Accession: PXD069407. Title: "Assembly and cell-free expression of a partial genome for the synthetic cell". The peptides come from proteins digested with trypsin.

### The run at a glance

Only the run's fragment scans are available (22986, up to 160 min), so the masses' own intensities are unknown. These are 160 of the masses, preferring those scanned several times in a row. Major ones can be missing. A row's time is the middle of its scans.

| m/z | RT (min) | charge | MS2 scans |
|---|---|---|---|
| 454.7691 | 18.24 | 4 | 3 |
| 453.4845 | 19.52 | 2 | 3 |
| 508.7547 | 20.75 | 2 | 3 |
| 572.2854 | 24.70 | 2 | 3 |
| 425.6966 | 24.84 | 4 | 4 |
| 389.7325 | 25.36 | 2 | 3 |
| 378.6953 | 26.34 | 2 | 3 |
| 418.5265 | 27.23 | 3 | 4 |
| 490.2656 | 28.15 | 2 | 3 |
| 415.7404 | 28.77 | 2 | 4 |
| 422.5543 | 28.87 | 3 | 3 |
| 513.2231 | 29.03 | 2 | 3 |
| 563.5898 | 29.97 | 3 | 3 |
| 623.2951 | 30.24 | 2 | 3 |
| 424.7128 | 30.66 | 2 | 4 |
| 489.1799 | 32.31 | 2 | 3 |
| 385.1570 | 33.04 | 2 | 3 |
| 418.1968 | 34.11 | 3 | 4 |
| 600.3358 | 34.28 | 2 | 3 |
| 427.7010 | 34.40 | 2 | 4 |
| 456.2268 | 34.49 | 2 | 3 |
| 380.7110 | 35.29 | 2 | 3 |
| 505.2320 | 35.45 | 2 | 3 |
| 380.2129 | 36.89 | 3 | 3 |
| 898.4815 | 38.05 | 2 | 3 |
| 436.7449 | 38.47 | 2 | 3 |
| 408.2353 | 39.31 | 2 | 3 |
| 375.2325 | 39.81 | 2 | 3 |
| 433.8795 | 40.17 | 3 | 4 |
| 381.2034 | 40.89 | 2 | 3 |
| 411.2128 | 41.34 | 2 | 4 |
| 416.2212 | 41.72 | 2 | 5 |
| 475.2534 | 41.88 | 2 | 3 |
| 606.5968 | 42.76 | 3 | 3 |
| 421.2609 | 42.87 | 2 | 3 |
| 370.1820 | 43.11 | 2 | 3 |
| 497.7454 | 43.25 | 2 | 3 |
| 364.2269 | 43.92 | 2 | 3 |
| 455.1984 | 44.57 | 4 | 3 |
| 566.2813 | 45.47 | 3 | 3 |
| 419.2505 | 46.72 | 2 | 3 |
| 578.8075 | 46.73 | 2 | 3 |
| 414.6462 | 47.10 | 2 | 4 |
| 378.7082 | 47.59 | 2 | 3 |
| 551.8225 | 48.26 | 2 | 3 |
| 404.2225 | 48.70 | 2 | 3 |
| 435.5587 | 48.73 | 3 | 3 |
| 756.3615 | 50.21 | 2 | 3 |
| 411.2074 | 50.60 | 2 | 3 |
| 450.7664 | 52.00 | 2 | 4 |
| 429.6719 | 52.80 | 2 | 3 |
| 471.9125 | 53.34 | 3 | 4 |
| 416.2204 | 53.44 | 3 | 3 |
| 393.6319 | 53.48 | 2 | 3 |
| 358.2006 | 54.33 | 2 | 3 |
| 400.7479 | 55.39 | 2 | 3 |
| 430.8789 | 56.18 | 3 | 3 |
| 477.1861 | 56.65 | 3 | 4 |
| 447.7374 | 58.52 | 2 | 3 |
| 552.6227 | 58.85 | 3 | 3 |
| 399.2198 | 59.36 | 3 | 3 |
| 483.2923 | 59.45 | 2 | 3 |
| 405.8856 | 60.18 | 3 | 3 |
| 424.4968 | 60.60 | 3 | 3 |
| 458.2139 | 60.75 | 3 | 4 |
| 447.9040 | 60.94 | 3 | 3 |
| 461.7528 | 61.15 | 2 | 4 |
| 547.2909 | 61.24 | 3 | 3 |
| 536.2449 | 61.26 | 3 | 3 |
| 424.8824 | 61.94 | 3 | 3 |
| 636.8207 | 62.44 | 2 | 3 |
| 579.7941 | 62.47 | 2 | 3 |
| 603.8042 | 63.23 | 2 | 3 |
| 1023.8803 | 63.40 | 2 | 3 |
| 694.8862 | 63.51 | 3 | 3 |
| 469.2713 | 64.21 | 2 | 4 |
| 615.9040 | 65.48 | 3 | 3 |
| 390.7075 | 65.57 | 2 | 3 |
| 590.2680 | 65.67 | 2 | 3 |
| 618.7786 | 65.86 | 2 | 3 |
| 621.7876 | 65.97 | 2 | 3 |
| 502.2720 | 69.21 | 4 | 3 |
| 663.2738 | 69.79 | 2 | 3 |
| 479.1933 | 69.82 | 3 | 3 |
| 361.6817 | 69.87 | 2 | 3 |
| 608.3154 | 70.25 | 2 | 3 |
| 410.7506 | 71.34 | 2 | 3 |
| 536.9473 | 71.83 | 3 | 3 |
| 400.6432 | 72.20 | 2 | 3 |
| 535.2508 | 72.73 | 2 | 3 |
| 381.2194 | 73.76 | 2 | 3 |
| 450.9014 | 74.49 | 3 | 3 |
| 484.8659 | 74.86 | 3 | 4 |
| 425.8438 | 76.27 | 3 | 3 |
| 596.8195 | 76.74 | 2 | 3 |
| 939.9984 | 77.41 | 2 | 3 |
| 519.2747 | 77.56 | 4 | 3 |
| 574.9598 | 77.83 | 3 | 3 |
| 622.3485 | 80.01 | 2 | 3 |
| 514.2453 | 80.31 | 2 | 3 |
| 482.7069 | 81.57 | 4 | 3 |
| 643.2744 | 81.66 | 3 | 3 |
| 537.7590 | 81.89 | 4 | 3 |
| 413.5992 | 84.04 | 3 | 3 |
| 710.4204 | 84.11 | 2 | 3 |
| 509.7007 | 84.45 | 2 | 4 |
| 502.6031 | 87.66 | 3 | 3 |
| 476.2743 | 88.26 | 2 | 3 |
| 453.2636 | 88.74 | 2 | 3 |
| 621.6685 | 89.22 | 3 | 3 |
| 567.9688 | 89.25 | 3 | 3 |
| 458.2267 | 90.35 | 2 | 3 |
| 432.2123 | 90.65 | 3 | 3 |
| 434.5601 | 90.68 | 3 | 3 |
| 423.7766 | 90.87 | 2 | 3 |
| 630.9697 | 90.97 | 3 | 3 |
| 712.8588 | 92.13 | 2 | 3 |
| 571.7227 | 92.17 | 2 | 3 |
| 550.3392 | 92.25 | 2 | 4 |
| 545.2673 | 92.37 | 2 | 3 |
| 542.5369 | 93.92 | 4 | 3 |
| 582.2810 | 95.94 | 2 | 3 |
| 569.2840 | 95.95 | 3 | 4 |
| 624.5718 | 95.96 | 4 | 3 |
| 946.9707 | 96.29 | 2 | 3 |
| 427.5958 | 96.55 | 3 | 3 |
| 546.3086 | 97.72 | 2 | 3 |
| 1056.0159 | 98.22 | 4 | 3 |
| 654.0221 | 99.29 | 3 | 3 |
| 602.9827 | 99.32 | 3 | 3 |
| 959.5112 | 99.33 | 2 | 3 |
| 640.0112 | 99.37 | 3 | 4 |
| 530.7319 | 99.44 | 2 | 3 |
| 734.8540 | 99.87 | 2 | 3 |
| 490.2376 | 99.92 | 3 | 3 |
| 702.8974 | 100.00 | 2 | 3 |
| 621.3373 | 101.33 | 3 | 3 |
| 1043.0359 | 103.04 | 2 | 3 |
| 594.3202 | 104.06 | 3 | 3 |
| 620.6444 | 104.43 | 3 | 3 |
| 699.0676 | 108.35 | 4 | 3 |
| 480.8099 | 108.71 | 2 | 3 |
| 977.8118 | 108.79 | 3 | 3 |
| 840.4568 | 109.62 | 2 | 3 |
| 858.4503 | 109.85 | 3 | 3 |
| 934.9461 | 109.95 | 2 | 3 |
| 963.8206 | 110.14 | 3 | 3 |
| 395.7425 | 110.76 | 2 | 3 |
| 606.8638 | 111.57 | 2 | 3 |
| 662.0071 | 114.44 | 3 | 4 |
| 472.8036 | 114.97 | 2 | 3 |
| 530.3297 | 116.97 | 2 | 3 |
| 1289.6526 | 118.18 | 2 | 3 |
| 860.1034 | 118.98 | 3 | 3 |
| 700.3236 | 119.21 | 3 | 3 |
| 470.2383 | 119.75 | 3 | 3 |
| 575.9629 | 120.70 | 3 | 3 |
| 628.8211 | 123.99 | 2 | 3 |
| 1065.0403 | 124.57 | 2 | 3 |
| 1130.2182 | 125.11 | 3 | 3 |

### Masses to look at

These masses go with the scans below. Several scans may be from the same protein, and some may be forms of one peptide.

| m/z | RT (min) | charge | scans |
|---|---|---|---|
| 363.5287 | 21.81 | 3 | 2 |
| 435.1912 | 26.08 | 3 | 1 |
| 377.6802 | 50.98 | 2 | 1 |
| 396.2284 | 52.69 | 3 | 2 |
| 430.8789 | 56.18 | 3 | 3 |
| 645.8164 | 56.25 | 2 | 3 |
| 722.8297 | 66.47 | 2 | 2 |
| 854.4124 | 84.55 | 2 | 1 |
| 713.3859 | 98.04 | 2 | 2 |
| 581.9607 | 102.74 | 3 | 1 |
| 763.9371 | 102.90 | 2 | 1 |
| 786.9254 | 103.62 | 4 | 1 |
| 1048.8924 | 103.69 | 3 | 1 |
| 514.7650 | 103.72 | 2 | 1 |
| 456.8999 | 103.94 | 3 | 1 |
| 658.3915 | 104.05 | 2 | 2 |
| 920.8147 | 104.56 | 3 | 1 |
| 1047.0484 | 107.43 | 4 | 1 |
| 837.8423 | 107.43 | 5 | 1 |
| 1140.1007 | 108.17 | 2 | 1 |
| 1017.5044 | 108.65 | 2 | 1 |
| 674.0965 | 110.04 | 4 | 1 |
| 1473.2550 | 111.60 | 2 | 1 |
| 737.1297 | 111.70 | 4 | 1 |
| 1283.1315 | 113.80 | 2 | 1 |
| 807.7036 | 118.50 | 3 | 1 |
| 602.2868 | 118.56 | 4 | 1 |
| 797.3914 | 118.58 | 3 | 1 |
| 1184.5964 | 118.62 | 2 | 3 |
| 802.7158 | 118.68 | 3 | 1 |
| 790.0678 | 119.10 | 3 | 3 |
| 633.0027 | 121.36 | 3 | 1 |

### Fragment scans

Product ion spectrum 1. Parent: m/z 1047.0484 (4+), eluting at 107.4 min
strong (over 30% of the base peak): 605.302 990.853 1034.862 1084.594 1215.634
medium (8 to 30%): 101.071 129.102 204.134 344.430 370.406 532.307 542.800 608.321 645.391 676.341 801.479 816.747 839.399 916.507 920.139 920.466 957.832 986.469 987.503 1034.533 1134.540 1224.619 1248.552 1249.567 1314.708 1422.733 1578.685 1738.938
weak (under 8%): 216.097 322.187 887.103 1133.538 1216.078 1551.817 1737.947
Best candidate: TFNEFFVRPLRDEVRPIDTDPNVLVMPADGVISQLGK 90%
Source protein: Phosphatidylserine decarboxylase proenzyme (psd, P0A8K3, Escherichia coli)
Identified fragments: y2 at 204.134 | y5 at 532.307 | y6 at 645.391 | y8 at 801.479 | y9 at 916.507 | y11 at 1084.594 | y11^2+ at 542.800 | y12 at 1215.634 | y12^2+ at 608.321 | y13 at 1314.708 | y17 at 1737.947 | b20^2+ at 1224.619 | b20^3+ at 816.747 | b22^3+ at 887.103 | b23^3+ at 920.139 | b24^3+ at 957.832 | b25^3+ at 990.853 | b26^3+ at 1034.533 | y1-H2O at 129.102 | internal-SQ at 216.097 | immonium Q at 101.071 | b23^3+ isotope at 920.466 | b26^3+ isotope at 1034.862 | y17 isotope at 1738.938
Likely also present: ISQSVDDVDFFYAPADFR, 2+, precursor 1046.49. Ions: y2 at 322.187 | y5 at 605.302 | y6 at 676.341 | y7 at 839.399 | y8 at 986.469 | y9 at 1133.538

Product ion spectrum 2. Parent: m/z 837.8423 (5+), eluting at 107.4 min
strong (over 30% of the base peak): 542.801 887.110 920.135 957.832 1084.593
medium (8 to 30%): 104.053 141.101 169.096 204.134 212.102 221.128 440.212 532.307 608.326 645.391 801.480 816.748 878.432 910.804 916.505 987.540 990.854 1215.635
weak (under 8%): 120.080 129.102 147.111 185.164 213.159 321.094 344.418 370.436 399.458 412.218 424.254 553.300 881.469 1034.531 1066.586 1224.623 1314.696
Same neutral mass as scan 1, in a different charge state and at about the same time. Recurring here: that scan's y6, y8, y9, y11, y11^2+, y12, y12^2+ and y13.
Best candidate: TFNEFFVRPLRDEVRPIDTDPNVLVMPADGVISQLGK 90%
Source protein: Phosphatidylserine decarboxylase proenzyme (psd, P0A8K3, Escherichia coli)
Identified fragments: y1 at 147.111 | y2 at 204.134 | y5 at 532.307 | y6 at 645.391 | y8 at 801.480 | y9 at 916.505 | y10 at 987.540 | y11 at 1084.593 | y11^2+ at 542.801 | y12 at 1215.635 | y12^2+ at 608.326 | y13 at 1314.696 | b20^2+ at 1224.623 | b20^3+ at 816.748 | b22^3+ at 887.110 | b23^3+ at 920.135 | b24^3+ at 957.832 | b25^3+ at 990.854 | b26^3+ at 1034.531 | y1-H2O at 129.102 | y11-H2O at 1066.586 | a2 at 221.128 | internal-PA-CO at 141.101 | internal-PA at 169.096 | internal-VL-CO at 185.164 | internal-PN at 212.102 | internal-VL at 213.159 | internal-PNVL at 424.254 | internal-PADGV at 440.212 | internal-PADGVI at 553.300 | immonium M at 104.053 | immonium F at 120.080

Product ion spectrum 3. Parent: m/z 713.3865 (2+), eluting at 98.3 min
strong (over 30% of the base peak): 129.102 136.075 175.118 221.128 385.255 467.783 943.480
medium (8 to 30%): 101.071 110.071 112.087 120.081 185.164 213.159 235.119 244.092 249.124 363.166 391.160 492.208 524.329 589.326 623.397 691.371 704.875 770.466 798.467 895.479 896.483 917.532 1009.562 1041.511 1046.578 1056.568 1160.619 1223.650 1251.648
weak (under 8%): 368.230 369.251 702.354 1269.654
Best candidate: TFNEFFVRPLR 99%
Source protein: Phosphatidylserine decarboxylase proenzyme (psd, P0A8K3, Escherichia coli)
Identified fragments: y1 at 175.118 | y3 at 385.255 | y7^2+ at 467.783 | y9^2+ at 589.326 | b2 at 249.124 | b3 at 363.166 | b4 at 492.208 | b8 at 1041.511 | b10 at 1251.648 | y3-NH3 at 368.230 | y4-NH3 at 524.329 | y5-NH3 at 623.397 | y6-NH3 at 770.466 | y7-NH3 at 917.532 | y8-NH3 at 1046.578 | y9-NH3 at 1160.619 | a2 at 221.128 | a10 at 1223.650 | precursor-NH3^2+ at 704.875 | internal-NE at 244.092 | internal-FNE at 391.160 | immonium R-NH3 at 112.087 | immonium F at 120.081

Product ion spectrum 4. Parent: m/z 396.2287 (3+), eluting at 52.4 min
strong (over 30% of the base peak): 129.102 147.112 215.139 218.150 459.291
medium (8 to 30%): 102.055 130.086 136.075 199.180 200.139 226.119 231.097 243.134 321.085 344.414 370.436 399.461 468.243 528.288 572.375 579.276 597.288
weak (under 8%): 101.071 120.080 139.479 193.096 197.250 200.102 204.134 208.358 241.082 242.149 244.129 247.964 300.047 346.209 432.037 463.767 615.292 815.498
Best candidate: IEEDKILQAK 99%
Source protein: Phosphatidylserine decarboxylase proenzyme (psd, P0A8K3, Escherichia coli)
Identified fragments: y1 at 147.112 | y2 at 218.150 | y3 at 346.209 | y4 at 459.291 | y5 at 572.375 | y7 at 815.498 | b2 at 243.134 | b5 at 615.292 | y1-H2O at 129.102 | y1-NH3 at 130.086 | y2-H2O at 200.139 | y8-H2O^2+ at 463.767 | y9-H2O^2+ at 528.288 | b5-H2O at 597.288 | a2 at 215.139 | internal-QA at 200.102 | internal-LQ at 242.149 | internal-DK at 244.129 | immonium Q at 101.071 | immonium E at 102.055

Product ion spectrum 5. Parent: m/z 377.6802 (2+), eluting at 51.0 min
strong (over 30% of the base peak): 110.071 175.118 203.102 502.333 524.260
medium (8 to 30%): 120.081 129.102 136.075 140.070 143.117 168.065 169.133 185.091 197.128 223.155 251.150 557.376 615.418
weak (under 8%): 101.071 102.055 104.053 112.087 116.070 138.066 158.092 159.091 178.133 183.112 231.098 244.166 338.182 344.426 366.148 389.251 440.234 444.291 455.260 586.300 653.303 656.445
Best candidate: no reliable match

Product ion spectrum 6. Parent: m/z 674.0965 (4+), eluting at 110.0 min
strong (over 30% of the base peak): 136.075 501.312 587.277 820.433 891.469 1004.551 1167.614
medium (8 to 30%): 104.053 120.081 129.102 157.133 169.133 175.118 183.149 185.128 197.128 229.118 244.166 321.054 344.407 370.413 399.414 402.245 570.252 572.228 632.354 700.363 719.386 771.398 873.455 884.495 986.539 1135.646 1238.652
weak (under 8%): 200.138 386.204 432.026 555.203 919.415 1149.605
Best candidate: KNESQLALDGGDNLAYIATSMVNLR 99%
Source protein: Peptide chain release factor 3 (prfC, P0A7I6, Escherichia coli)
Identified fragments: y1 at 175.118 | y3 at 402.245 | y4 at 501.312 | y5 at 632.354 | y6 at 719.386 | y7 at 820.433 | y8 at 891.469 | y9 at 1004.551 | y10 at 1167.614 | y11 at 1238.652 | b5 at 587.277 | b6 at 700.363 | b7 at 771.398 | b7^2+ at 386.204 | y8-H2O at 873.455 | y9-H2O at 986.539 | y10-H2O at 1149.605 | b5-NH3 at 570.252 | internal-LA-CO at 157.133 | internal-LA at 185.128 | internal-LD at 229.118 | immonium M at 104.053 | immonium Y at 136.075

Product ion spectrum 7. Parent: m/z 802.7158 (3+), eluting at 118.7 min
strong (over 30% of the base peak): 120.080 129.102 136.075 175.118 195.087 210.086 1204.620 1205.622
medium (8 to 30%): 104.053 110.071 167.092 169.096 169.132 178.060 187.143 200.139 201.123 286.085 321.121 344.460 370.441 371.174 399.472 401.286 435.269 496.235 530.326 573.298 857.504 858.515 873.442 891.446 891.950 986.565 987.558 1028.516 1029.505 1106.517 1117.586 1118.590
Best candidate: none found

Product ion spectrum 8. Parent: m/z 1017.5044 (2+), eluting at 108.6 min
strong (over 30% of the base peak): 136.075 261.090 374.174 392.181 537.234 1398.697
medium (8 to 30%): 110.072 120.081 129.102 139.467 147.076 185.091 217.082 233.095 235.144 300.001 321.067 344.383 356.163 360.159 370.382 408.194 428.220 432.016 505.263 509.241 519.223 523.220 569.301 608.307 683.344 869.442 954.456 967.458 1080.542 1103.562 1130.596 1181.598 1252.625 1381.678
Best candidate: EMIYVPGDLFSVNHLTAQ 90%
Source protein: Phosphatidylserine decarboxylase proenzyme (psd, P0A8K3, Escherichia coli)
Identified fragments: y1 at 147.076 | y5 at 569.301 | y6 at 683.344 | y8 at 869.442 | y13 at 1398.697 | b2 at 261.090 | b3 at 374.174 | b4 at 537.234 | y13-NH3 at 1381.678 | b3-H2O at 356.163 | b4-H2O at 519.223 | a2 at 233.095 | a4 at 509.241 | internal-MIY at 408.194 | immonium H at 110.072 | immonium F at 120.081 | immonium Y at 136.075

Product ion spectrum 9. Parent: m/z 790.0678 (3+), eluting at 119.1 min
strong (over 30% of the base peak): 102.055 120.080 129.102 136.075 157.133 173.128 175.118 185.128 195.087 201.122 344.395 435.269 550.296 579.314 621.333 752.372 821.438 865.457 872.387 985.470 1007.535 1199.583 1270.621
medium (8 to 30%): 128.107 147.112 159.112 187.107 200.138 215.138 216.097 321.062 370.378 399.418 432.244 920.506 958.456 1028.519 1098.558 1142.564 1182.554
Best candidate: GHNYSLEALLAGNYLMADLFR 90%
Source protein: Phosphatidylserine decarboxylase proenzyme (psd, P0A8K3, Escherichia coli)
Identified fragments: y1 at 175.118 | y3 at 435.269 | y4 at 550.296 | y5 at 621.333 | y6 at 752.372 | y7 at 865.457 | y8 at 1028.519 | y9 at 1142.564 | y10 at 1199.583 | y11 at 1270.621 | b2 at 195.087 | b8 at 872.387 | b9 at 985.470 | b10 at 1098.558 | y10-NH3 at 1182.554 | b18-H2O^2+ at 958.456 | internal-AL-CO at 157.133 | internal-SL-CO at 173.128 | internal-AL at 185.128 | internal-SL at 201.122 | immonium E at 102.055 | immonium F at 120.080 | immonium Y at 136.075

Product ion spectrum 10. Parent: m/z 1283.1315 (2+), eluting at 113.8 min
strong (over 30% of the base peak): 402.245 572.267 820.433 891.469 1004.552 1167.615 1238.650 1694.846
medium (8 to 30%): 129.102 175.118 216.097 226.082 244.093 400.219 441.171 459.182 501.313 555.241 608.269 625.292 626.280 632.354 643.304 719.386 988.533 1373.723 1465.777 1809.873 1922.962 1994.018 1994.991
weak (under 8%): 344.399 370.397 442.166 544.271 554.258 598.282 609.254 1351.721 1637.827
Relative to scan 6, this peptide measures about 128.11 Da lighter. Shared peaks include that scan's y4, y5, y6, y7, y8, y9, y10 and y11. Moved by the same mass: scan 6's b6 to 572.267 (b5 here), b7 to 643.304 (b6 here).
Best candidate: NESQLALDGGDNLAYIATSMVNLR 99%
Source protein: Peptide chain release factor 3 (prfC, P0A7I6, Escherichia coli)
Identified fragments: y1 at 175.118 | y3 at 402.245 | y4 at 501.313 | y5 at 632.354 | y6 at 719.386 | y7 at 820.433 | y8 at 891.469 | y9 at 1004.552 | y10 at 1167.615 | y11 at 1238.650 | y13 at 1465.777 | y15 at 1637.827 | y16 at 1694.846 | y17 at 1809.873 | y18 at 1922.962 | b2 at 244.093 | b4 at 459.182 | b5 at 572.267 | b6 at 643.304 | b2-H2O at 226.082 | b4-H2O at 441.171 | b5-H2O at 554.258 | b5-NH3 at 555.241 | b6-H2O at 625.292 | b6-NH3 at 626.280 | a2 at 216.097 | a5 at 544.271 | internal-SQLA at 400.219

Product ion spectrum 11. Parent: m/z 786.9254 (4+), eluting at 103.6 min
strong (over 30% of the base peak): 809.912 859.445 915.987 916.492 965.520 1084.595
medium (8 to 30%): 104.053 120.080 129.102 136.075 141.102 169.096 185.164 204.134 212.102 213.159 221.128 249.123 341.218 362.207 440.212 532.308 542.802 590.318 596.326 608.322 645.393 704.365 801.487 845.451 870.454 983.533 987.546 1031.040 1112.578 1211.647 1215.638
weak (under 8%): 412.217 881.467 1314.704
Against scan 1, this peptide measures about 1040.49 Da lighter. Recurring here: scan 1's y5, y6, y8, y11, y11^2+, y12, y12^2+ and y13. Shifted by that mass, divided by the ion's charge: that scan's b20^2+ to 704.365 (b12^2+ here).
Best candidate: PLRDEVRPIDTDPNVLVMPADGVISQLGK 99%
Source protein: Phosphatidylserine decarboxylase proenzyme (psd, P0A8K3, Escherichia coli)
Identified fragments: y2 at 204.134 | y5 at 532.308 | y6 at 645.393 | y8 at 801.487 | y10 at 987.546 | y11 at 1084.595 | y11^2+ at 542.802 | y12 at 1215.638 | y12^2+ at 608.322 | y13 at 1314.704 | y24^3+ at 845.451 | b10^2+ at 596.326 | b12^2+ at 704.365 | b14^2+ at 809.912 | b15^2+ at 859.445 | b16^2+ at 915.987 | b17^2+ at 965.520 | b18^2+ at 1031.040 | y1-H2O at 129.102 | internal-PA-CO at 141.102 | internal-PA at 169.096 | internal-VL-CO at 185.164 | internal-PN at 212.102 | internal-VL at 213.159 | internal-PADGV at 440.212 | immonium M at 104.053 | b16^2+ isotope at 916.492

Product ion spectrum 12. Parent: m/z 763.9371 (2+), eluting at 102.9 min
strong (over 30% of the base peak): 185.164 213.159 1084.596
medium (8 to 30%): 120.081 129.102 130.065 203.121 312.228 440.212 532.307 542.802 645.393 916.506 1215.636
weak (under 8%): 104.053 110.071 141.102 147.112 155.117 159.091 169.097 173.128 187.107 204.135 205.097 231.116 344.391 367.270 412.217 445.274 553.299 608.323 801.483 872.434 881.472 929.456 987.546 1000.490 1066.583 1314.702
Against scan 11, this peptide measures about 1617.81 Da lighter. Recurring here: scan 11's y6, y8, y10, y11, y11^2+, y12, y12^2+ and y13.
Best candidate: VLVMPADGVISQLGK 99%
Source protein: Phosphatidylserine decarboxylase proenzyme (psd, P0A8K3, Escherichia coli)
Identified fragments: y1 at 147.112 | y2 at 204.135 | y4 at 445.274 | y5 at 532.307 | y6 at 645.393 | y8 at 801.483 | y9 at 916.506 | y10 at 987.546 | y11 at 1084.596 | y11^2+ at 542.802 | y12 at 1215.636 | y12^2+ at 608.323 | y13 at 1314.702 | b2 at 213.159 | b3 at 312.228 | y1-H2O at 129.102 | y2-NH3 at 187.107 | y11-H2O at 1066.583 | a2 at 185.164 | internal-PA-CO at 141.102 | internal-PA at 169.097 | internal-VM-CO at 203.121 | internal-VM at 231.116 | internal-PADGV at 440.212 | internal-PADGVI at 553.299 | immonium M at 104.053

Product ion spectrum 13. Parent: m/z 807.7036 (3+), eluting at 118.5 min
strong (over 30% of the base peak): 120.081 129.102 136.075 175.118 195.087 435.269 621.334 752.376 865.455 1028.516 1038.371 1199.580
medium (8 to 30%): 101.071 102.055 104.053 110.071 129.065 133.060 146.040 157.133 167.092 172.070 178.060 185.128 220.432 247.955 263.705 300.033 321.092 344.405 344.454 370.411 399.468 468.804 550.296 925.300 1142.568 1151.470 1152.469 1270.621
Compared with scan 9, the neutral mass is about 52.91 Da heavier. Shared peaks include that scan's y4, y5, y6, y7, y8, y9, y10 and y11. Shifted by that mass: scan 9's b8 to 925.300, b9 to 1038.371, b10 to 1151.470.
Best candidate: GHNYSLEALLAGNYLMADLFR, carrying an iron(III) ion in place of three protons (+52.911 Da) at an undetermined site 90%
Source protein: Phosphatidylserine decarboxylase proenzyme (psd, P0A8K3, Escherichia coli)
Identified fragments: y1 at 175.118 | y3 at 435.269 | y4 at 550.296 | y5 at 621.334 | y6 at 752.376 | y7 at 865.455 | y8 at 1028.516 | y9 at 1142.568 | y10 at 1199.580 | y11 at 1270.621 | b2 at 195.087 | b8 at 925.300 | b9 at 1038.371 | b10 at 1151.470 | a2 at 167.092 | internal-AG-CO at 101.071 | internal-AG at 129.065 | internal-AL-CO at 157.133 | internal-GN at 172.070 | internal-AL at 185.128 | immonium M at 104.053 | immonium H at 110.071 | immonium F at 120.081 | immonium Y at 136.075 | b10 isotope at 1152.469

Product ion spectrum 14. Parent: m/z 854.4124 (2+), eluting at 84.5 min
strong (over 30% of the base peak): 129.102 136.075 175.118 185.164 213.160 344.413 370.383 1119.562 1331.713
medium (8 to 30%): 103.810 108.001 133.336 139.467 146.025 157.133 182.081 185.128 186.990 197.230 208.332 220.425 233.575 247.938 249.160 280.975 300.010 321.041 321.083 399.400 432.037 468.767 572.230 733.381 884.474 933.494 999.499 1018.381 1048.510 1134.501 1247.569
Best candidate: KNESQLALDGGDNLAY 60%
Source protein: Peptide chain release factor 3 (prfC, P0A7I6, Escherichia coli), if the peptide is right
Identified fragments: y1 at 182.081 | b8 at 884.474 | b9 at 999.499 | immonium Y at 136.075

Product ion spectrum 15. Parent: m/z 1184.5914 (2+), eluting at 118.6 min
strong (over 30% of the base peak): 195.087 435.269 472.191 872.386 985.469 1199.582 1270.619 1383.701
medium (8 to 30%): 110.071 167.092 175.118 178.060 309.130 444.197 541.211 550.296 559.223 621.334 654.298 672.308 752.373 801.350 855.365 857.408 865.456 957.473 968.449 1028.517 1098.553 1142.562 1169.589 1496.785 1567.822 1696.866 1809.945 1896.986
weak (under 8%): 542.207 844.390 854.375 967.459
The same neutral mass as scan 9, in a different charge state and at about the same time. Recurring here: scan 9's y4, y5, y6, y7, y8, y9, y10 and y11.
Best candidate: GHNYSLEALLAGNYLMADLFR 99%
Source protein: Phosphatidylserine decarboxylase proenzyme (psd, P0A8K3, Escherichia coli)
Identified fragments: y1 at 175.118 | y3 at 435.269 | y4 at 550.296 | y5 at 621.334 | y6 at 752.373 | y7 at 865.456 | y8 at 1028.517 | y9 at 1142.562 | y10 at 1199.582 | y11 at 1270.619 | y12 at 1383.701 | y13 at 1496.785 | y14 at 1567.822 | y15 at 1696.866 | y16 at 1809.945 | y17 at 1896.986 | b2 at 195.087 | b3 at 309.130 | b4 at 472.191 | b5 at 559.223 | b6 at 672.308 | b7 at 801.350 | b8 at 872.386 | b9 at 985.469 | b10 at 1098.553 | b11 at 1169.589 | b18^2+ at 967.459 | b5-H2O at 541.211 | b6-H2O at 654.298 | b8-H2O at 854.375 | b8-NH3 at 855.365 | b9-NH3 at 968.449 | a2 at 167.092 | a4 at 444.197 | a8 at 844.390 | a9 at 957.473 | immonium H at 110.071

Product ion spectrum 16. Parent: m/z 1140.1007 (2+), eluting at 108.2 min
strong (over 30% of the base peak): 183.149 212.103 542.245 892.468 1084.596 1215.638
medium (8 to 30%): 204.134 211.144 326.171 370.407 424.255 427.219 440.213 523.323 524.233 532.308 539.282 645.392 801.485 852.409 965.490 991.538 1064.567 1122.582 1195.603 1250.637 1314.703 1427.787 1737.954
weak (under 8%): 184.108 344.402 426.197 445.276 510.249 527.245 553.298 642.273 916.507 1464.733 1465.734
Relative to scan 12, this peptide measures about 752.33 Da heavier. The peaks in common include that scan's y4, y5, y6, y8, y9, y11, y12 and y13. Moved by the same mass: that scan's b2 to 965.490 (b9 here), b3 to 1064.567 (b10 here).
Best candidate: PIDTDPNVLVMPADGVISQLGK 99%
Source protein: Phosphatidylserine decarboxylase proenzyme (psd, P0A8K3, Escherichia coli)
Identified fragments: y2 at 204.134 | y4 at 445.276 | y5 at 532.308 | y6 at 645.392 | y8 at 801.485 | y9 at 916.507 | y11 at 1084.596 | y12 at 1215.638 | y13 at 1314.703 | y14 at 1427.787 | y17 at 1737.954 | b2 at 211.144 | b3 at 326.171 | b4 at 427.219 | b5 at 542.245 | b8 at 852.409 | b9 at 965.490 | b10 at 1064.567 | b11 at 1195.603 | b5-H2O at 524.233 | a2 at 183.149 | internal-PN-CO at 184.108 | internal-PN at 212.103 | internal-PNVL at 424.255 | internal-DPNV at 426.197 | internal-PADGV at 440.213 | internal-PNVLV at 523.323 | internal-PADGVI at 553.298

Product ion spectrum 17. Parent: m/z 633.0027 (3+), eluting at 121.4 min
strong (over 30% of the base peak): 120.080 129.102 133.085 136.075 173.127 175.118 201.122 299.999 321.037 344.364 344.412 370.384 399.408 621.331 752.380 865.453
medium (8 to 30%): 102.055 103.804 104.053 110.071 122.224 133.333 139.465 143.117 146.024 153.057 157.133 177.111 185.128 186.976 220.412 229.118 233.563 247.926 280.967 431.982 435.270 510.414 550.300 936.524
Relative to scan 15, this peptide measures about 471.18 Da lighter. Recurring here: that scan's y1, y3, y4, y5, y6 and y7. Moved by the same mass: scan 15's b6 to 201.122 (b2 here).
Best candidate: SLEALLAGNYLMADLFR 90%
Source protein: Phosphatidylserine decarboxylase proenzyme (psd, P0A8K3, Escherichia coli)
Identified fragments: y1 at 175.118 | y3 at 435.270 | y4 at 550.300 | y5 at 621.331 | y6 at 752.380 | y7 at 865.453 | b2 at 201.122 | a2 at 173.127 | internal-AL-CO at 157.133 | internal-AL at 185.128 | internal-DL at 229.118 | immonium E at 102.055 | immonium M at 104.053 | immonium F at 120.080 | immonium Y at 136.075

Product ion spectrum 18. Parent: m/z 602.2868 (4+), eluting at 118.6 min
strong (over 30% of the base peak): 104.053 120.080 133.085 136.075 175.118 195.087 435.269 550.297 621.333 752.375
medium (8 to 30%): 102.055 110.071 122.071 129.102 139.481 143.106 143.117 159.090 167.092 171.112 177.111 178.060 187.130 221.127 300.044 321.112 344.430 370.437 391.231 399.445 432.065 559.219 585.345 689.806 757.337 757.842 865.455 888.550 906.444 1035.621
Best candidate: GHNYSLEALLAGNYLMADLFR with a calcium ion in place of two protons (+37.947 Da) (unlocalised) 40%
Source protein: Phosphatidylserine decarboxylase proenzyme (psd, P0A8K3, Escherichia coli), if the peptide is right
Identified fragments: y1 at 175.118 | y3 at 435.269 | y4 at 550.297 | y5 at 621.333 | y6 at 752.375 | y7 at 865.455 | b2 at 195.087 | b5 at 559.219 | b13^2+ at 689.806 | a2 at 167.092 | immonium M at 104.053 | immonium H at 110.071 | immonium F at 120.080 | immonium Y at 136.075

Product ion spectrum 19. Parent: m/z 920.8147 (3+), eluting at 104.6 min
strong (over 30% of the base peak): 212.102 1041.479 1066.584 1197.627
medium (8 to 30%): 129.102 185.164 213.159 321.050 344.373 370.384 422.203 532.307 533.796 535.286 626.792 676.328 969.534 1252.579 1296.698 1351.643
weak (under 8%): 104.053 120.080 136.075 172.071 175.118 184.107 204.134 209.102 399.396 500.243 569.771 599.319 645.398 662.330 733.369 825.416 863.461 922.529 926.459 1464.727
Relative to scan 11, this peptide measures about 384.25 Da lighter. Shared peaks include scan 11's y2, y5 and y6.
Best candidate: DEVRPIDTDPNVLVMPAD[-18.0106]GVISQLGK 85%
Source protein: Phosphatidylserine decarboxylase proenzyme (psd, P0A8K3, Escherichia coli)
Identified fragments: y2 at 204.134 | y5 at 532.307 | y6 at 645.398 | y10 at 969.534 | y11 at 1066.584 | y11^2+ at 533.796 | y12 at 1197.627 | y12^2+ at 599.319 | y13 at 1296.698 | b4 at 500.243 | b7 at 825.416 | b8 at 926.459 | b9 at 1041.479 | b10^2+ at 569.771 | b11 at 1252.579 | b11^2+ at 626.792 | b12 at 1351.643 | b12^2+ at 676.328 | b13 at 1464.727 | y1-H2O at 129.102 | internal-PN-CO at 184.107 | internal-VL-CO at 185.164 | internal-PN at 212.102 | internal-VL at 213.159 | internal-PAD[-18.0106]GV at 422.203 | internal-PAD[-18.0106]GVI at 535.286 | immonium M at 104.053

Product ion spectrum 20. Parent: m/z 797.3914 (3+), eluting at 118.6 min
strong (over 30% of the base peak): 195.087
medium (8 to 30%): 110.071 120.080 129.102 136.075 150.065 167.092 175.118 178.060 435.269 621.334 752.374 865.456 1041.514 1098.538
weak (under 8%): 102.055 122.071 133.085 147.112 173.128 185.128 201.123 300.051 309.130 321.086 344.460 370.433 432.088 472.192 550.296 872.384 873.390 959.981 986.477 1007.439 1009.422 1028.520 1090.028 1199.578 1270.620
Against scan 9, this peptide measures about 21.97 Da heavier. Shared peaks include scan 9's y3, y4, y5, y6, y7, y8, y10 and y11.
Best candidate: GHNYSLEALLAGNYLMADLFR + a sodium ion in place of a proton (+21.982 Da) (site open) 90%
Source protein: Phosphatidylserine decarboxylase proenzyme (psd, P0A8K3, Escherichia coli)
Identified fragments: y1 at 175.118 | y3 at 435.269 | y4 at 550.296 | y5 at 621.334 | y6 at 752.374 | y7 at 865.456 | y8 at 1028.520 | y10 at 1199.578 | y11 at 1270.620 | y17^2+ at 959.981 | y18^2+ at 1041.514 | y19^2+ at 1098.538 | b2 at 195.087 | b3 at 309.130 | b4 at 472.192 | y19-NH3^2+ at 1090.028 | a2 at 167.092 | internal-SL-CO at 173.128 | internal-AL at 185.128 | internal-SL at 201.123 | immonium H at 110.071 | immonium F at 120.080 | immonium Y at 136.075

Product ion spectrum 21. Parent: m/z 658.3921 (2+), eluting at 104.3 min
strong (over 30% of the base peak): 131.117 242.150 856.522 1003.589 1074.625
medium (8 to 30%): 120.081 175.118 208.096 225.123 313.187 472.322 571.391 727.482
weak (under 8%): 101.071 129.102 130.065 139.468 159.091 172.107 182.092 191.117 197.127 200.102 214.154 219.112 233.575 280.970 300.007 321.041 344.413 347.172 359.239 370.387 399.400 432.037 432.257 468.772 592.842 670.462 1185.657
Best candidate: LQAFEGVVIAIR 99%
Source protein: Large ribosomal subunit protein bL19 (rplS, P0A7K8, Escherichia coli)
Identified fragments: y1 at 175.118 | y3 at 359.239 | y4 at 472.322 | y5 at 571.391 | y6 at 670.462 | y7 at 727.482 | y8 at 856.522 | y9 at 1003.589 | y10 at 1074.625 | b2 at 242.150 | b3 at 313.187 | y11-NH3 at 1185.657 | y11-H2O^2+ at 592.842 | b2-NH3 at 225.123 | a2 at 214.154 | internal-QA-CO at 172.107 | internal-AF-CO at 191.117 | internal-QA at 200.102 | internal-AF at 219.112 | internal-QAF at 347.172 | immonium Q at 101.071 | immonium F at 120.081

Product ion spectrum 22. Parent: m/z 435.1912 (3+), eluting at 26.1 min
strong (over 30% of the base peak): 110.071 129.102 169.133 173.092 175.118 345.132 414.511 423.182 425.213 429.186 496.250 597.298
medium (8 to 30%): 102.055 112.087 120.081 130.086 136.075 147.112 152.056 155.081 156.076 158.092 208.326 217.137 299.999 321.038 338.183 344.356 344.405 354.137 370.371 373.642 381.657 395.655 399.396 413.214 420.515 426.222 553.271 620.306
Best candidate: EAQKPDTASYR and a calcium ion in place of two protons (+37.947 Da), position not fixed by the fragments 90%
Source protein: Phosphatidylserine decarboxylase proenzyme (psd, P0A8K3, Escherichia coli)
Identified fragments: y1 at 175.118 | y2 at 338.183 | y3 at 425.213 | y4 at 496.250 | y5 at 597.298 | b6^2+ at 354.137 | y1-NH3 at 158.092 | b6-H2O^2+ at 345.132 | b7-H2O^2+ at 395.655 | a1 at 102.055 | a2 at 173.092 | precursor-H2O^3+ at 429.186 | immonium R-NH3 at 112.087 | immonium Y at 136.075

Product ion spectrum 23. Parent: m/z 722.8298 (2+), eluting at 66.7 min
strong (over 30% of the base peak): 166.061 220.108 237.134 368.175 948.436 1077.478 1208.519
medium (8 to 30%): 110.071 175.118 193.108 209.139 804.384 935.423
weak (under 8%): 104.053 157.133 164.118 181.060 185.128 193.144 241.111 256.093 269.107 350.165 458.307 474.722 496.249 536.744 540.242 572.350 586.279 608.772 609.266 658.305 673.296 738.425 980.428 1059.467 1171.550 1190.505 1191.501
Best candidate: VHMPC[+305.0682]NGILR 90%
Source protein: Phosphatidylserine decarboxylase proenzyme (psd, P0A8K3, Escherichia coli)
Identified fragments: y1 at 175.118 | y4 at 458.307 | y5 at 572.350 | y6 at 980.428 | y7 at 1077.478 | y8 at 1208.519 | y9^2+ at 673.296 | b2 at 237.134 | b3 at 368.175 | y8-NH3 at 1191.501 | b3-H2O at 350.165 | a2 at 209.139 | internal-HM-CO at 241.111 | internal-HM at 269.107 | immonium M at 104.053 | immonium H at 110.071

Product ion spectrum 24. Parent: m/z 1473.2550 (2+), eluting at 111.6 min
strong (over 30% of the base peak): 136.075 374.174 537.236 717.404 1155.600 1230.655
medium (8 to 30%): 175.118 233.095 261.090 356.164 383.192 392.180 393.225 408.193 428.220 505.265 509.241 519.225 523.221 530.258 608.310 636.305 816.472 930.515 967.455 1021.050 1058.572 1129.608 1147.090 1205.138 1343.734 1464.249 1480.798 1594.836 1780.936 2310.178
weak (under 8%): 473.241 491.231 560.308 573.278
Relative to scan 8, the neutral mass is about 911.50 Da heavier. Recurring here: scan 8's b2, b3 and b4. Shifted by that mass: that scan's y1 to 1058.572 (y9 here), y5 to 1480.798 (y13 here), y6 to 1594.836 (y14 here), y8 to 1780.936 (y16 here), y13 to 2310.178 (y21 here).
Best candidate: EMIYVPGDLFSVNHLTAQNVPNLFAR 99%
Source protein: Phosphatidylserine decarboxylase proenzyme (psd, P0A8K3, Escherichia coli)
Identified fragments: y1 at 175.118 | y3 at 393.225 | y6 at 717.404 | y7 at 816.472 | y8 at 930.515 | y9 at 1058.572 | y10 at 1129.608 | y11 at 1230.655 | y12 at 1343.734 | y13 at 1480.798 | y14 at 1594.836 | y16 at 1780.936 | y18^2+ at 1021.050 | y21 at 2310.178 | y21^2+ at 1155.600 | y22^2+ at 1205.138 | b2 at 261.090 | b3 at 374.174 | b4 at 537.236 | b5 at 636.305 | y21-NH3^2+ at 1147.090 | b3-H2O at 356.164 | b4-H2O at 519.225 | a2 at 233.095 | a4 at 509.241 | a5 at 608.310 | precursor-H2O^2+ at 1464.249 | internal-PGDL at 383.192 | internal-MIY at 408.193 | internal-PGDLF at 530.258 | immonium Y at 136.075

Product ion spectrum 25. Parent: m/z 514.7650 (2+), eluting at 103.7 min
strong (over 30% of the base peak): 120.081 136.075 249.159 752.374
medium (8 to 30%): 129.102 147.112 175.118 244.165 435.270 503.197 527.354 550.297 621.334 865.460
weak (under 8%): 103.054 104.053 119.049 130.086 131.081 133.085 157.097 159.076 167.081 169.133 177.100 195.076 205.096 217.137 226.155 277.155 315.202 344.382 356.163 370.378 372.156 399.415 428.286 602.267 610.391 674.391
Compared with scan 17, this peptide measures about 868.47 Da lighter. Recurring here: scan 17's y1, y3, y4, y5, y6 and y7.
Best candidate: YLMADLFR 99%
Source protein: Phosphatidylserine decarboxylase proenzyme (psd, P0A8K3, Escherichia coli)
Identified fragments: y1 at 175.118 | y3 at 435.270 | y4 at 550.297 | y5 at 621.334 | y6 at 752.374 | y7 at 865.460 | b2 at 277.155 | a2 at 249.159 | immonium M at 104.053 | immonium F at 120.081 | immonium Y at 136.075

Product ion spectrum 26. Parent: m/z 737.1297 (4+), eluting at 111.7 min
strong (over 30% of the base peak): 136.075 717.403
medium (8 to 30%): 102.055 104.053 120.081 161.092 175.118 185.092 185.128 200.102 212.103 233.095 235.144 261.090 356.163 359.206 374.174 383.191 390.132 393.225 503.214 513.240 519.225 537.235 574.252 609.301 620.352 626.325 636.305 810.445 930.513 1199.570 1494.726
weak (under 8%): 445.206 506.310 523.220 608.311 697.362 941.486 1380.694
The same neutral mass as scan 24, at another charge and at about the same time. The peaks in common include that scan's b2, b3, b4, b5, y1, y3, y6 and y8.
Best candidate: EMIYVPGDLFSVNHLTAQNVPNLFAR 90%
Source protein: Phosphatidylserine decarboxylase proenzyme (psd, P0A8K3, Escherichia coli)
Identified fragments: y1 at 175.118 | y3 at 393.225 | y4 at 506.310 | y5 at 620.352 | y6 at 717.403 | y6^2+ at 359.206 | y8 at 930.513 | b2 at 261.090 | b3 at 374.174 | b4 at 537.235 | b5 at 636.305 | b3-H2O at 356.163 | b4-H2O at 519.225 | a1 at 102.055 | a2 at 233.095 | a5 at 608.311 | internal-AQ at 200.102 | internal-PN at 212.103 | internal-PGDL at 383.191 | immonium M at 104.053 | immonium F at 120.081 | immonium Y at 136.075

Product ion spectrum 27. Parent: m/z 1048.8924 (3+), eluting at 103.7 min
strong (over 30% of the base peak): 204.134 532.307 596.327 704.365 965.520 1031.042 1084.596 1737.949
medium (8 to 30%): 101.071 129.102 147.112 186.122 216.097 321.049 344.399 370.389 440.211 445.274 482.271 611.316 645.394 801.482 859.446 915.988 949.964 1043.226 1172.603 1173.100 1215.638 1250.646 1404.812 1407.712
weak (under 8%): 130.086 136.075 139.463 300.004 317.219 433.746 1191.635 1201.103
Same neutral mass as scan 11, in a different charge state and at about the same time. Shared peaks include scan 11's b17^2+, b18^2+, y2, y5, y6, y8, y11 and y12.
Best candidate: PLRDEVRPIDTDPNVLVMPADGVISQLGK 99%
Source protein: Phosphatidylserine decarboxylase proenzyme (psd, P0A8K3, Escherichia coli)
Identified fragments: y1 at 147.112 | y2 at 204.134 | y3 at 317.219 | y4 at 445.274 | y5 at 532.307 | y6 at 645.394 | y8 at 801.482 | y11 at 1084.596 | y12 at 1215.638 | y17 at 1737.949 | b4 at 482.271 | b5 at 611.316 | b7^2+ at 433.746 | b10 at 1191.635 | b10^2+ at 596.327 | b12 at 1407.712 | b12^2+ at 704.365 | b15^2+ at 859.446 | b16^2+ at 915.988 | b17^2+ at 965.520 | b18^2+ at 1031.042 | b21^2+ at 1172.603 | b22^2+ at 1201.103 | b23^2+ at 1250.646 | y1-H2O at 129.102 | y1-NH3 at 130.086 | y2-H2O at 186.122 | precursor-NH3^3+ at 1043.226 | internal-SQ at 216.097 | internal-PADGV at 440.211 | immonium Q at 101.071 | b21^2+ isotope at 1173.100

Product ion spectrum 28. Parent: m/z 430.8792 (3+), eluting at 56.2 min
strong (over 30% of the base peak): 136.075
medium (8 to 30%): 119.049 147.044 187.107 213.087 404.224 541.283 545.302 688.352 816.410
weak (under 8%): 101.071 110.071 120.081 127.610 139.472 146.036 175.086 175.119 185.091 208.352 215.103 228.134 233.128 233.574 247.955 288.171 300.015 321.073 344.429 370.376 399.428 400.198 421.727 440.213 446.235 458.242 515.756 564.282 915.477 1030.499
Best candidate: YPDVQFHQTR 99%
Source protein: Peptide chain release factor 3 (prfC, P0A7I6, Escherichia coli)
Identified fragments: y1 at 175.119 | y3 at 404.224 | y4 at 541.283 | y5 at 688.352 | y6 at 816.410 | y7 at 915.477 | y7^2+ at 458.242 | y8 at 1030.499 | y8^2+ at 515.756 | y9^2+ at 564.282 | y6-NH3^2+ at 400.198 | a2 at 233.128 | internal-PD-CO at 185.091 | internal-DV-CO at 187.107 | internal-PD at 213.087 | internal-DV at 215.103 | internal-VQ at 228.134 | internal-PDVQ at 440.213 | immonium Q at 101.071 | immonium H at 110.071 | immonium F at 120.081 | immonium Y at 136.075

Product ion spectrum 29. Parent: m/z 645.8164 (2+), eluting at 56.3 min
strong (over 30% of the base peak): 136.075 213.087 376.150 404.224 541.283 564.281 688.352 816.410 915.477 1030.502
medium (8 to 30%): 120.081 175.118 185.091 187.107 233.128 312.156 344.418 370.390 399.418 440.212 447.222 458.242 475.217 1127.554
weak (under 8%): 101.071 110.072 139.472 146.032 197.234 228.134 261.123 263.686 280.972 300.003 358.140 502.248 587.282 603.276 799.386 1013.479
Same neutral mass as scan 28, in a different charge state and at about the same time. Shared peaks include scan 28's y3, y4, y5, y6, y7, y7^2+, y8 and y9^2+.
Best candidate: YPDVQFHQTR 99%
Source protein: Peptide chain release factor 3 (prfC, P0A7I6, Escherichia coli)
Identified fragments: y1 at 175.118 | y3 at 404.224 | y4 at 541.283 | y5 at 688.352 | y6 at 816.410 | y7 at 915.477 | y7^2+ at 458.242 | y8 at 1030.502 | y9 at 1127.554 | y9^2+ at 564.281 | b2 at 261.123 | b3 at 376.150 | b4 at 475.217 | b5 at 603.276 | y6-NH3 at 799.386 | y8-NH3 at 1013.479 | b3-H2O at 358.140 | a2 at 233.128 | a4 at 447.222 | internal-PD-CO at 185.091 | internal-PD at 213.087 | internal-VQ at 228.134 | internal-PDV at 312.156 | internal-PDVQ at 440.212 | internal-PDVQF at 587.282 | immonium Q at 101.071 | immonium H at 110.072 | immonium F at 120.081 | immonium Y at 136.075

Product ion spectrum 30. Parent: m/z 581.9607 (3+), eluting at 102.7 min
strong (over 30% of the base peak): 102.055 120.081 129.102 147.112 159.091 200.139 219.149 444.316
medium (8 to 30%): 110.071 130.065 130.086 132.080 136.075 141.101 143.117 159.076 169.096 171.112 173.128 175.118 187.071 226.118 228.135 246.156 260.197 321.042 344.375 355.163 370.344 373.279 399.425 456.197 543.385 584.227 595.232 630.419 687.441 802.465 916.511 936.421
Best candidate: WTWPAGENDGSVALLK 99%
Source protein: Phosphatidylserine decarboxylase proenzyme (psd, P0A8K3, Escherichia coli)
Identified fragments: y1 at 147.112 | y2 at 260.197 | y3 at 373.279 | y4 at 444.316 | y5 at 543.385 | y6 at 630.419 | y7 at 687.441 | y8 at 802.465 | y9 at 916.511 | y1-H2O at 129.102 | y1-NH3 at 130.086 | b3-H2O at 456.197 | internal-PAG at 226.118 | internal-PAGE at 355.163 | internal-PAGEND at 584.227 | immonium E at 102.055 | immonium W at 159.091

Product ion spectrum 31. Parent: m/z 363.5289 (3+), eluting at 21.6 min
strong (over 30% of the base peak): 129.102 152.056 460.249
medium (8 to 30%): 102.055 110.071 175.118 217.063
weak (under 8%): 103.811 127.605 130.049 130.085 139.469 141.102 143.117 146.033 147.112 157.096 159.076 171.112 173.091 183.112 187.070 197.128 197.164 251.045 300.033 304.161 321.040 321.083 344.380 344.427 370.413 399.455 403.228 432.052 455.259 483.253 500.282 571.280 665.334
Best candidate: KISNGEGVER 99%
Source protein: Large ribosomal subunit protein bL19 (rplS, P0A7K8, Escherichia coli)
Identified fragments: y1 at 175.118 | y2 at 304.161 | y3 at 403.228 | y4 at 460.249 | b5 at 500.282 | y5-H2O at 571.280 | b5-NH3 at 483.253 | immonium E at 102.055

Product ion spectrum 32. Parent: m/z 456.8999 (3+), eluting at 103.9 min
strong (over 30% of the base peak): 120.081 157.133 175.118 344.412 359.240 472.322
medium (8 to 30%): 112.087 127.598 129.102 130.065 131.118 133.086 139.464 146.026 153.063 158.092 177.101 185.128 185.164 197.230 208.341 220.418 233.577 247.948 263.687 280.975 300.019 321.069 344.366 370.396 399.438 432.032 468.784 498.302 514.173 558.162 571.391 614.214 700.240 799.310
Best candidate: LQAFEGVVIAIR and an iron(III) ion in place of three protons (+52.911 Da), position not fixed by the fragments 40%
Source protein: Large ribosomal subunit protein bL19 (rplS, P0A7K8, Escherichia coli), if the peptide is right
Identified fragments: y1 at 175.118 | y3 at 359.240 | y4 at 472.322 | y5 at 571.391 | y1-NH3 at 158.092 | internal-IA-CO at 157.133 | internal-IA at 185.128 | immonium R-NH3 at 112.087 | immonium F at 120.081

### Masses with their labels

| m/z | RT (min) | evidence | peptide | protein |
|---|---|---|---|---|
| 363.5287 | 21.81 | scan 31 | KISNGEGVER | rplS |
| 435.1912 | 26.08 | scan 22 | EAQKPDTASYR + a calcium ion in place of two protons (+37.947 Da) (site open) | psd |
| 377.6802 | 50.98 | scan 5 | no label | - |
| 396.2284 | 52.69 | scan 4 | IEEDKILQAK | psd |
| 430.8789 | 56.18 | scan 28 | YPDVQFHQTR | prfC |
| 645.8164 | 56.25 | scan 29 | YPDVQFHQTR | prfC |
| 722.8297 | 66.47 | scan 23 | VHMPC[+305.0682]NGILR | psd |
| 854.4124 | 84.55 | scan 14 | KNESQLALDGGDNLAY (uncertain) | prfC, if the peptide is right |
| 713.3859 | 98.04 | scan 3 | TFNEFFVRPLR | psd |
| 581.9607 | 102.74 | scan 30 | WTWPAGENDGSVALLK | psd |
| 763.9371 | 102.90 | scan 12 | VLVMPADGVISQLGK | psd |
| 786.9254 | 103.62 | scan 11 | PLRDEVRPIDTDPNVLVMPADGVISQLGK | psd |
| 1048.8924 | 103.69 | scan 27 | PLRDEVRPIDTDPNVLVMPADGVISQLGK | psd |
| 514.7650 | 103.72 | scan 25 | YLMADLFR | psd |
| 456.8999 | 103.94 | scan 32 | LQAFEGVVIAIR + an iron(III) ion in place of three protons (+52.911 Da) (site open) (only a guess) | rplS, if the peptide is right |
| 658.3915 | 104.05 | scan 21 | LQAFEGVVIAIR | rplS |
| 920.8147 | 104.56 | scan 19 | DEVRPIDTDPNVLVMPAD[-18.0106]GVISQLGK | psd |
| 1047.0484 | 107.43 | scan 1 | TFNEFFVRPLRDEVRPIDTDPNVLVMPADGVISQLGK | psd |
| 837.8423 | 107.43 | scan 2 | TFNEFFVRPLRDEVRPIDTDPNVLVMPADGVISQLGK | psd |
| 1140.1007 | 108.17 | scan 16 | PIDTDPNVLVMPADGVISQLGK | psd |
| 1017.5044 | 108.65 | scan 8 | EMIYVPGDLFSVNHLTAQ | psd |
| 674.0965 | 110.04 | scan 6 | KNESQLALDGGDNLAYIATSMVNLR | prfC |
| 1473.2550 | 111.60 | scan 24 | EMIYVPGDLFSVNHLTAQNVPNLFAR | psd |
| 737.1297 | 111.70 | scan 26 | EMIYVPGDLFSVNHLTAQNVPNLFAR | psd |
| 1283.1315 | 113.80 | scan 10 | NESQLALDGGDNLAYIATSMVNLR | prfC |
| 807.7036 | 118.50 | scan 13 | GHNYSLEALLAGNYLMADLFR with an iron(III) ion in place of three protons (+52.911 Da); the site is not settled | psd |
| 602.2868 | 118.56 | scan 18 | GHNYSLEALLAGNYLMADLFR with a calcium ion in place of two protons (+37.947 Da) (unlocalised) (only a guess) | psd, if the peptide is right |
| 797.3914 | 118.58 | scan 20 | GHNYSLEALLAGNYLMADLFR plus a sodium ion in place of a proton (+21.982 Da), site not determined | psd |
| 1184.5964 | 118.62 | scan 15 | GHNYSLEALLAGNYLMADLFR | psd |
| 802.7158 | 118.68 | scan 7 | no label | - |
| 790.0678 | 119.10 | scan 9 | GHNYSLEALLAGNYLMADLFR | psd |
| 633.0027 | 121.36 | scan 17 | SLEALLAGNYLMADLFR | psd |

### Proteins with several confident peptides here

- Scans 1, 2, 3, 4, 8, 9, 11, 12, 13, 15, 16, 17, 19, 20, 22, 23, 24, 25, 26, 27 and 30: 15 peptides of Phosphatidylserine decarboxylase proenzyme (psd, P0A8K3, Escherichia coli). These scans cover residues 51-129, 146-181 and 228-243 of its 322 residues. Scan 18 may belong here too.
- Scans 6, 10, 28 and 29: 3 peptides of Peptide chain release factor 3 (prfC, P0A7I6, Escherichia coli). These scans cover residues 488-512 and 518-527 of its 529 residues. Scan 14 may belong here too.
- Scans 21 and 31: 2 peptides of Large ribosomal subunit protein bL19 (rplS, P0A7K8, Escherichia coli). These scans cover residues 40-51 and 63-72 of its 115 residues. Scan 32 may belong here too.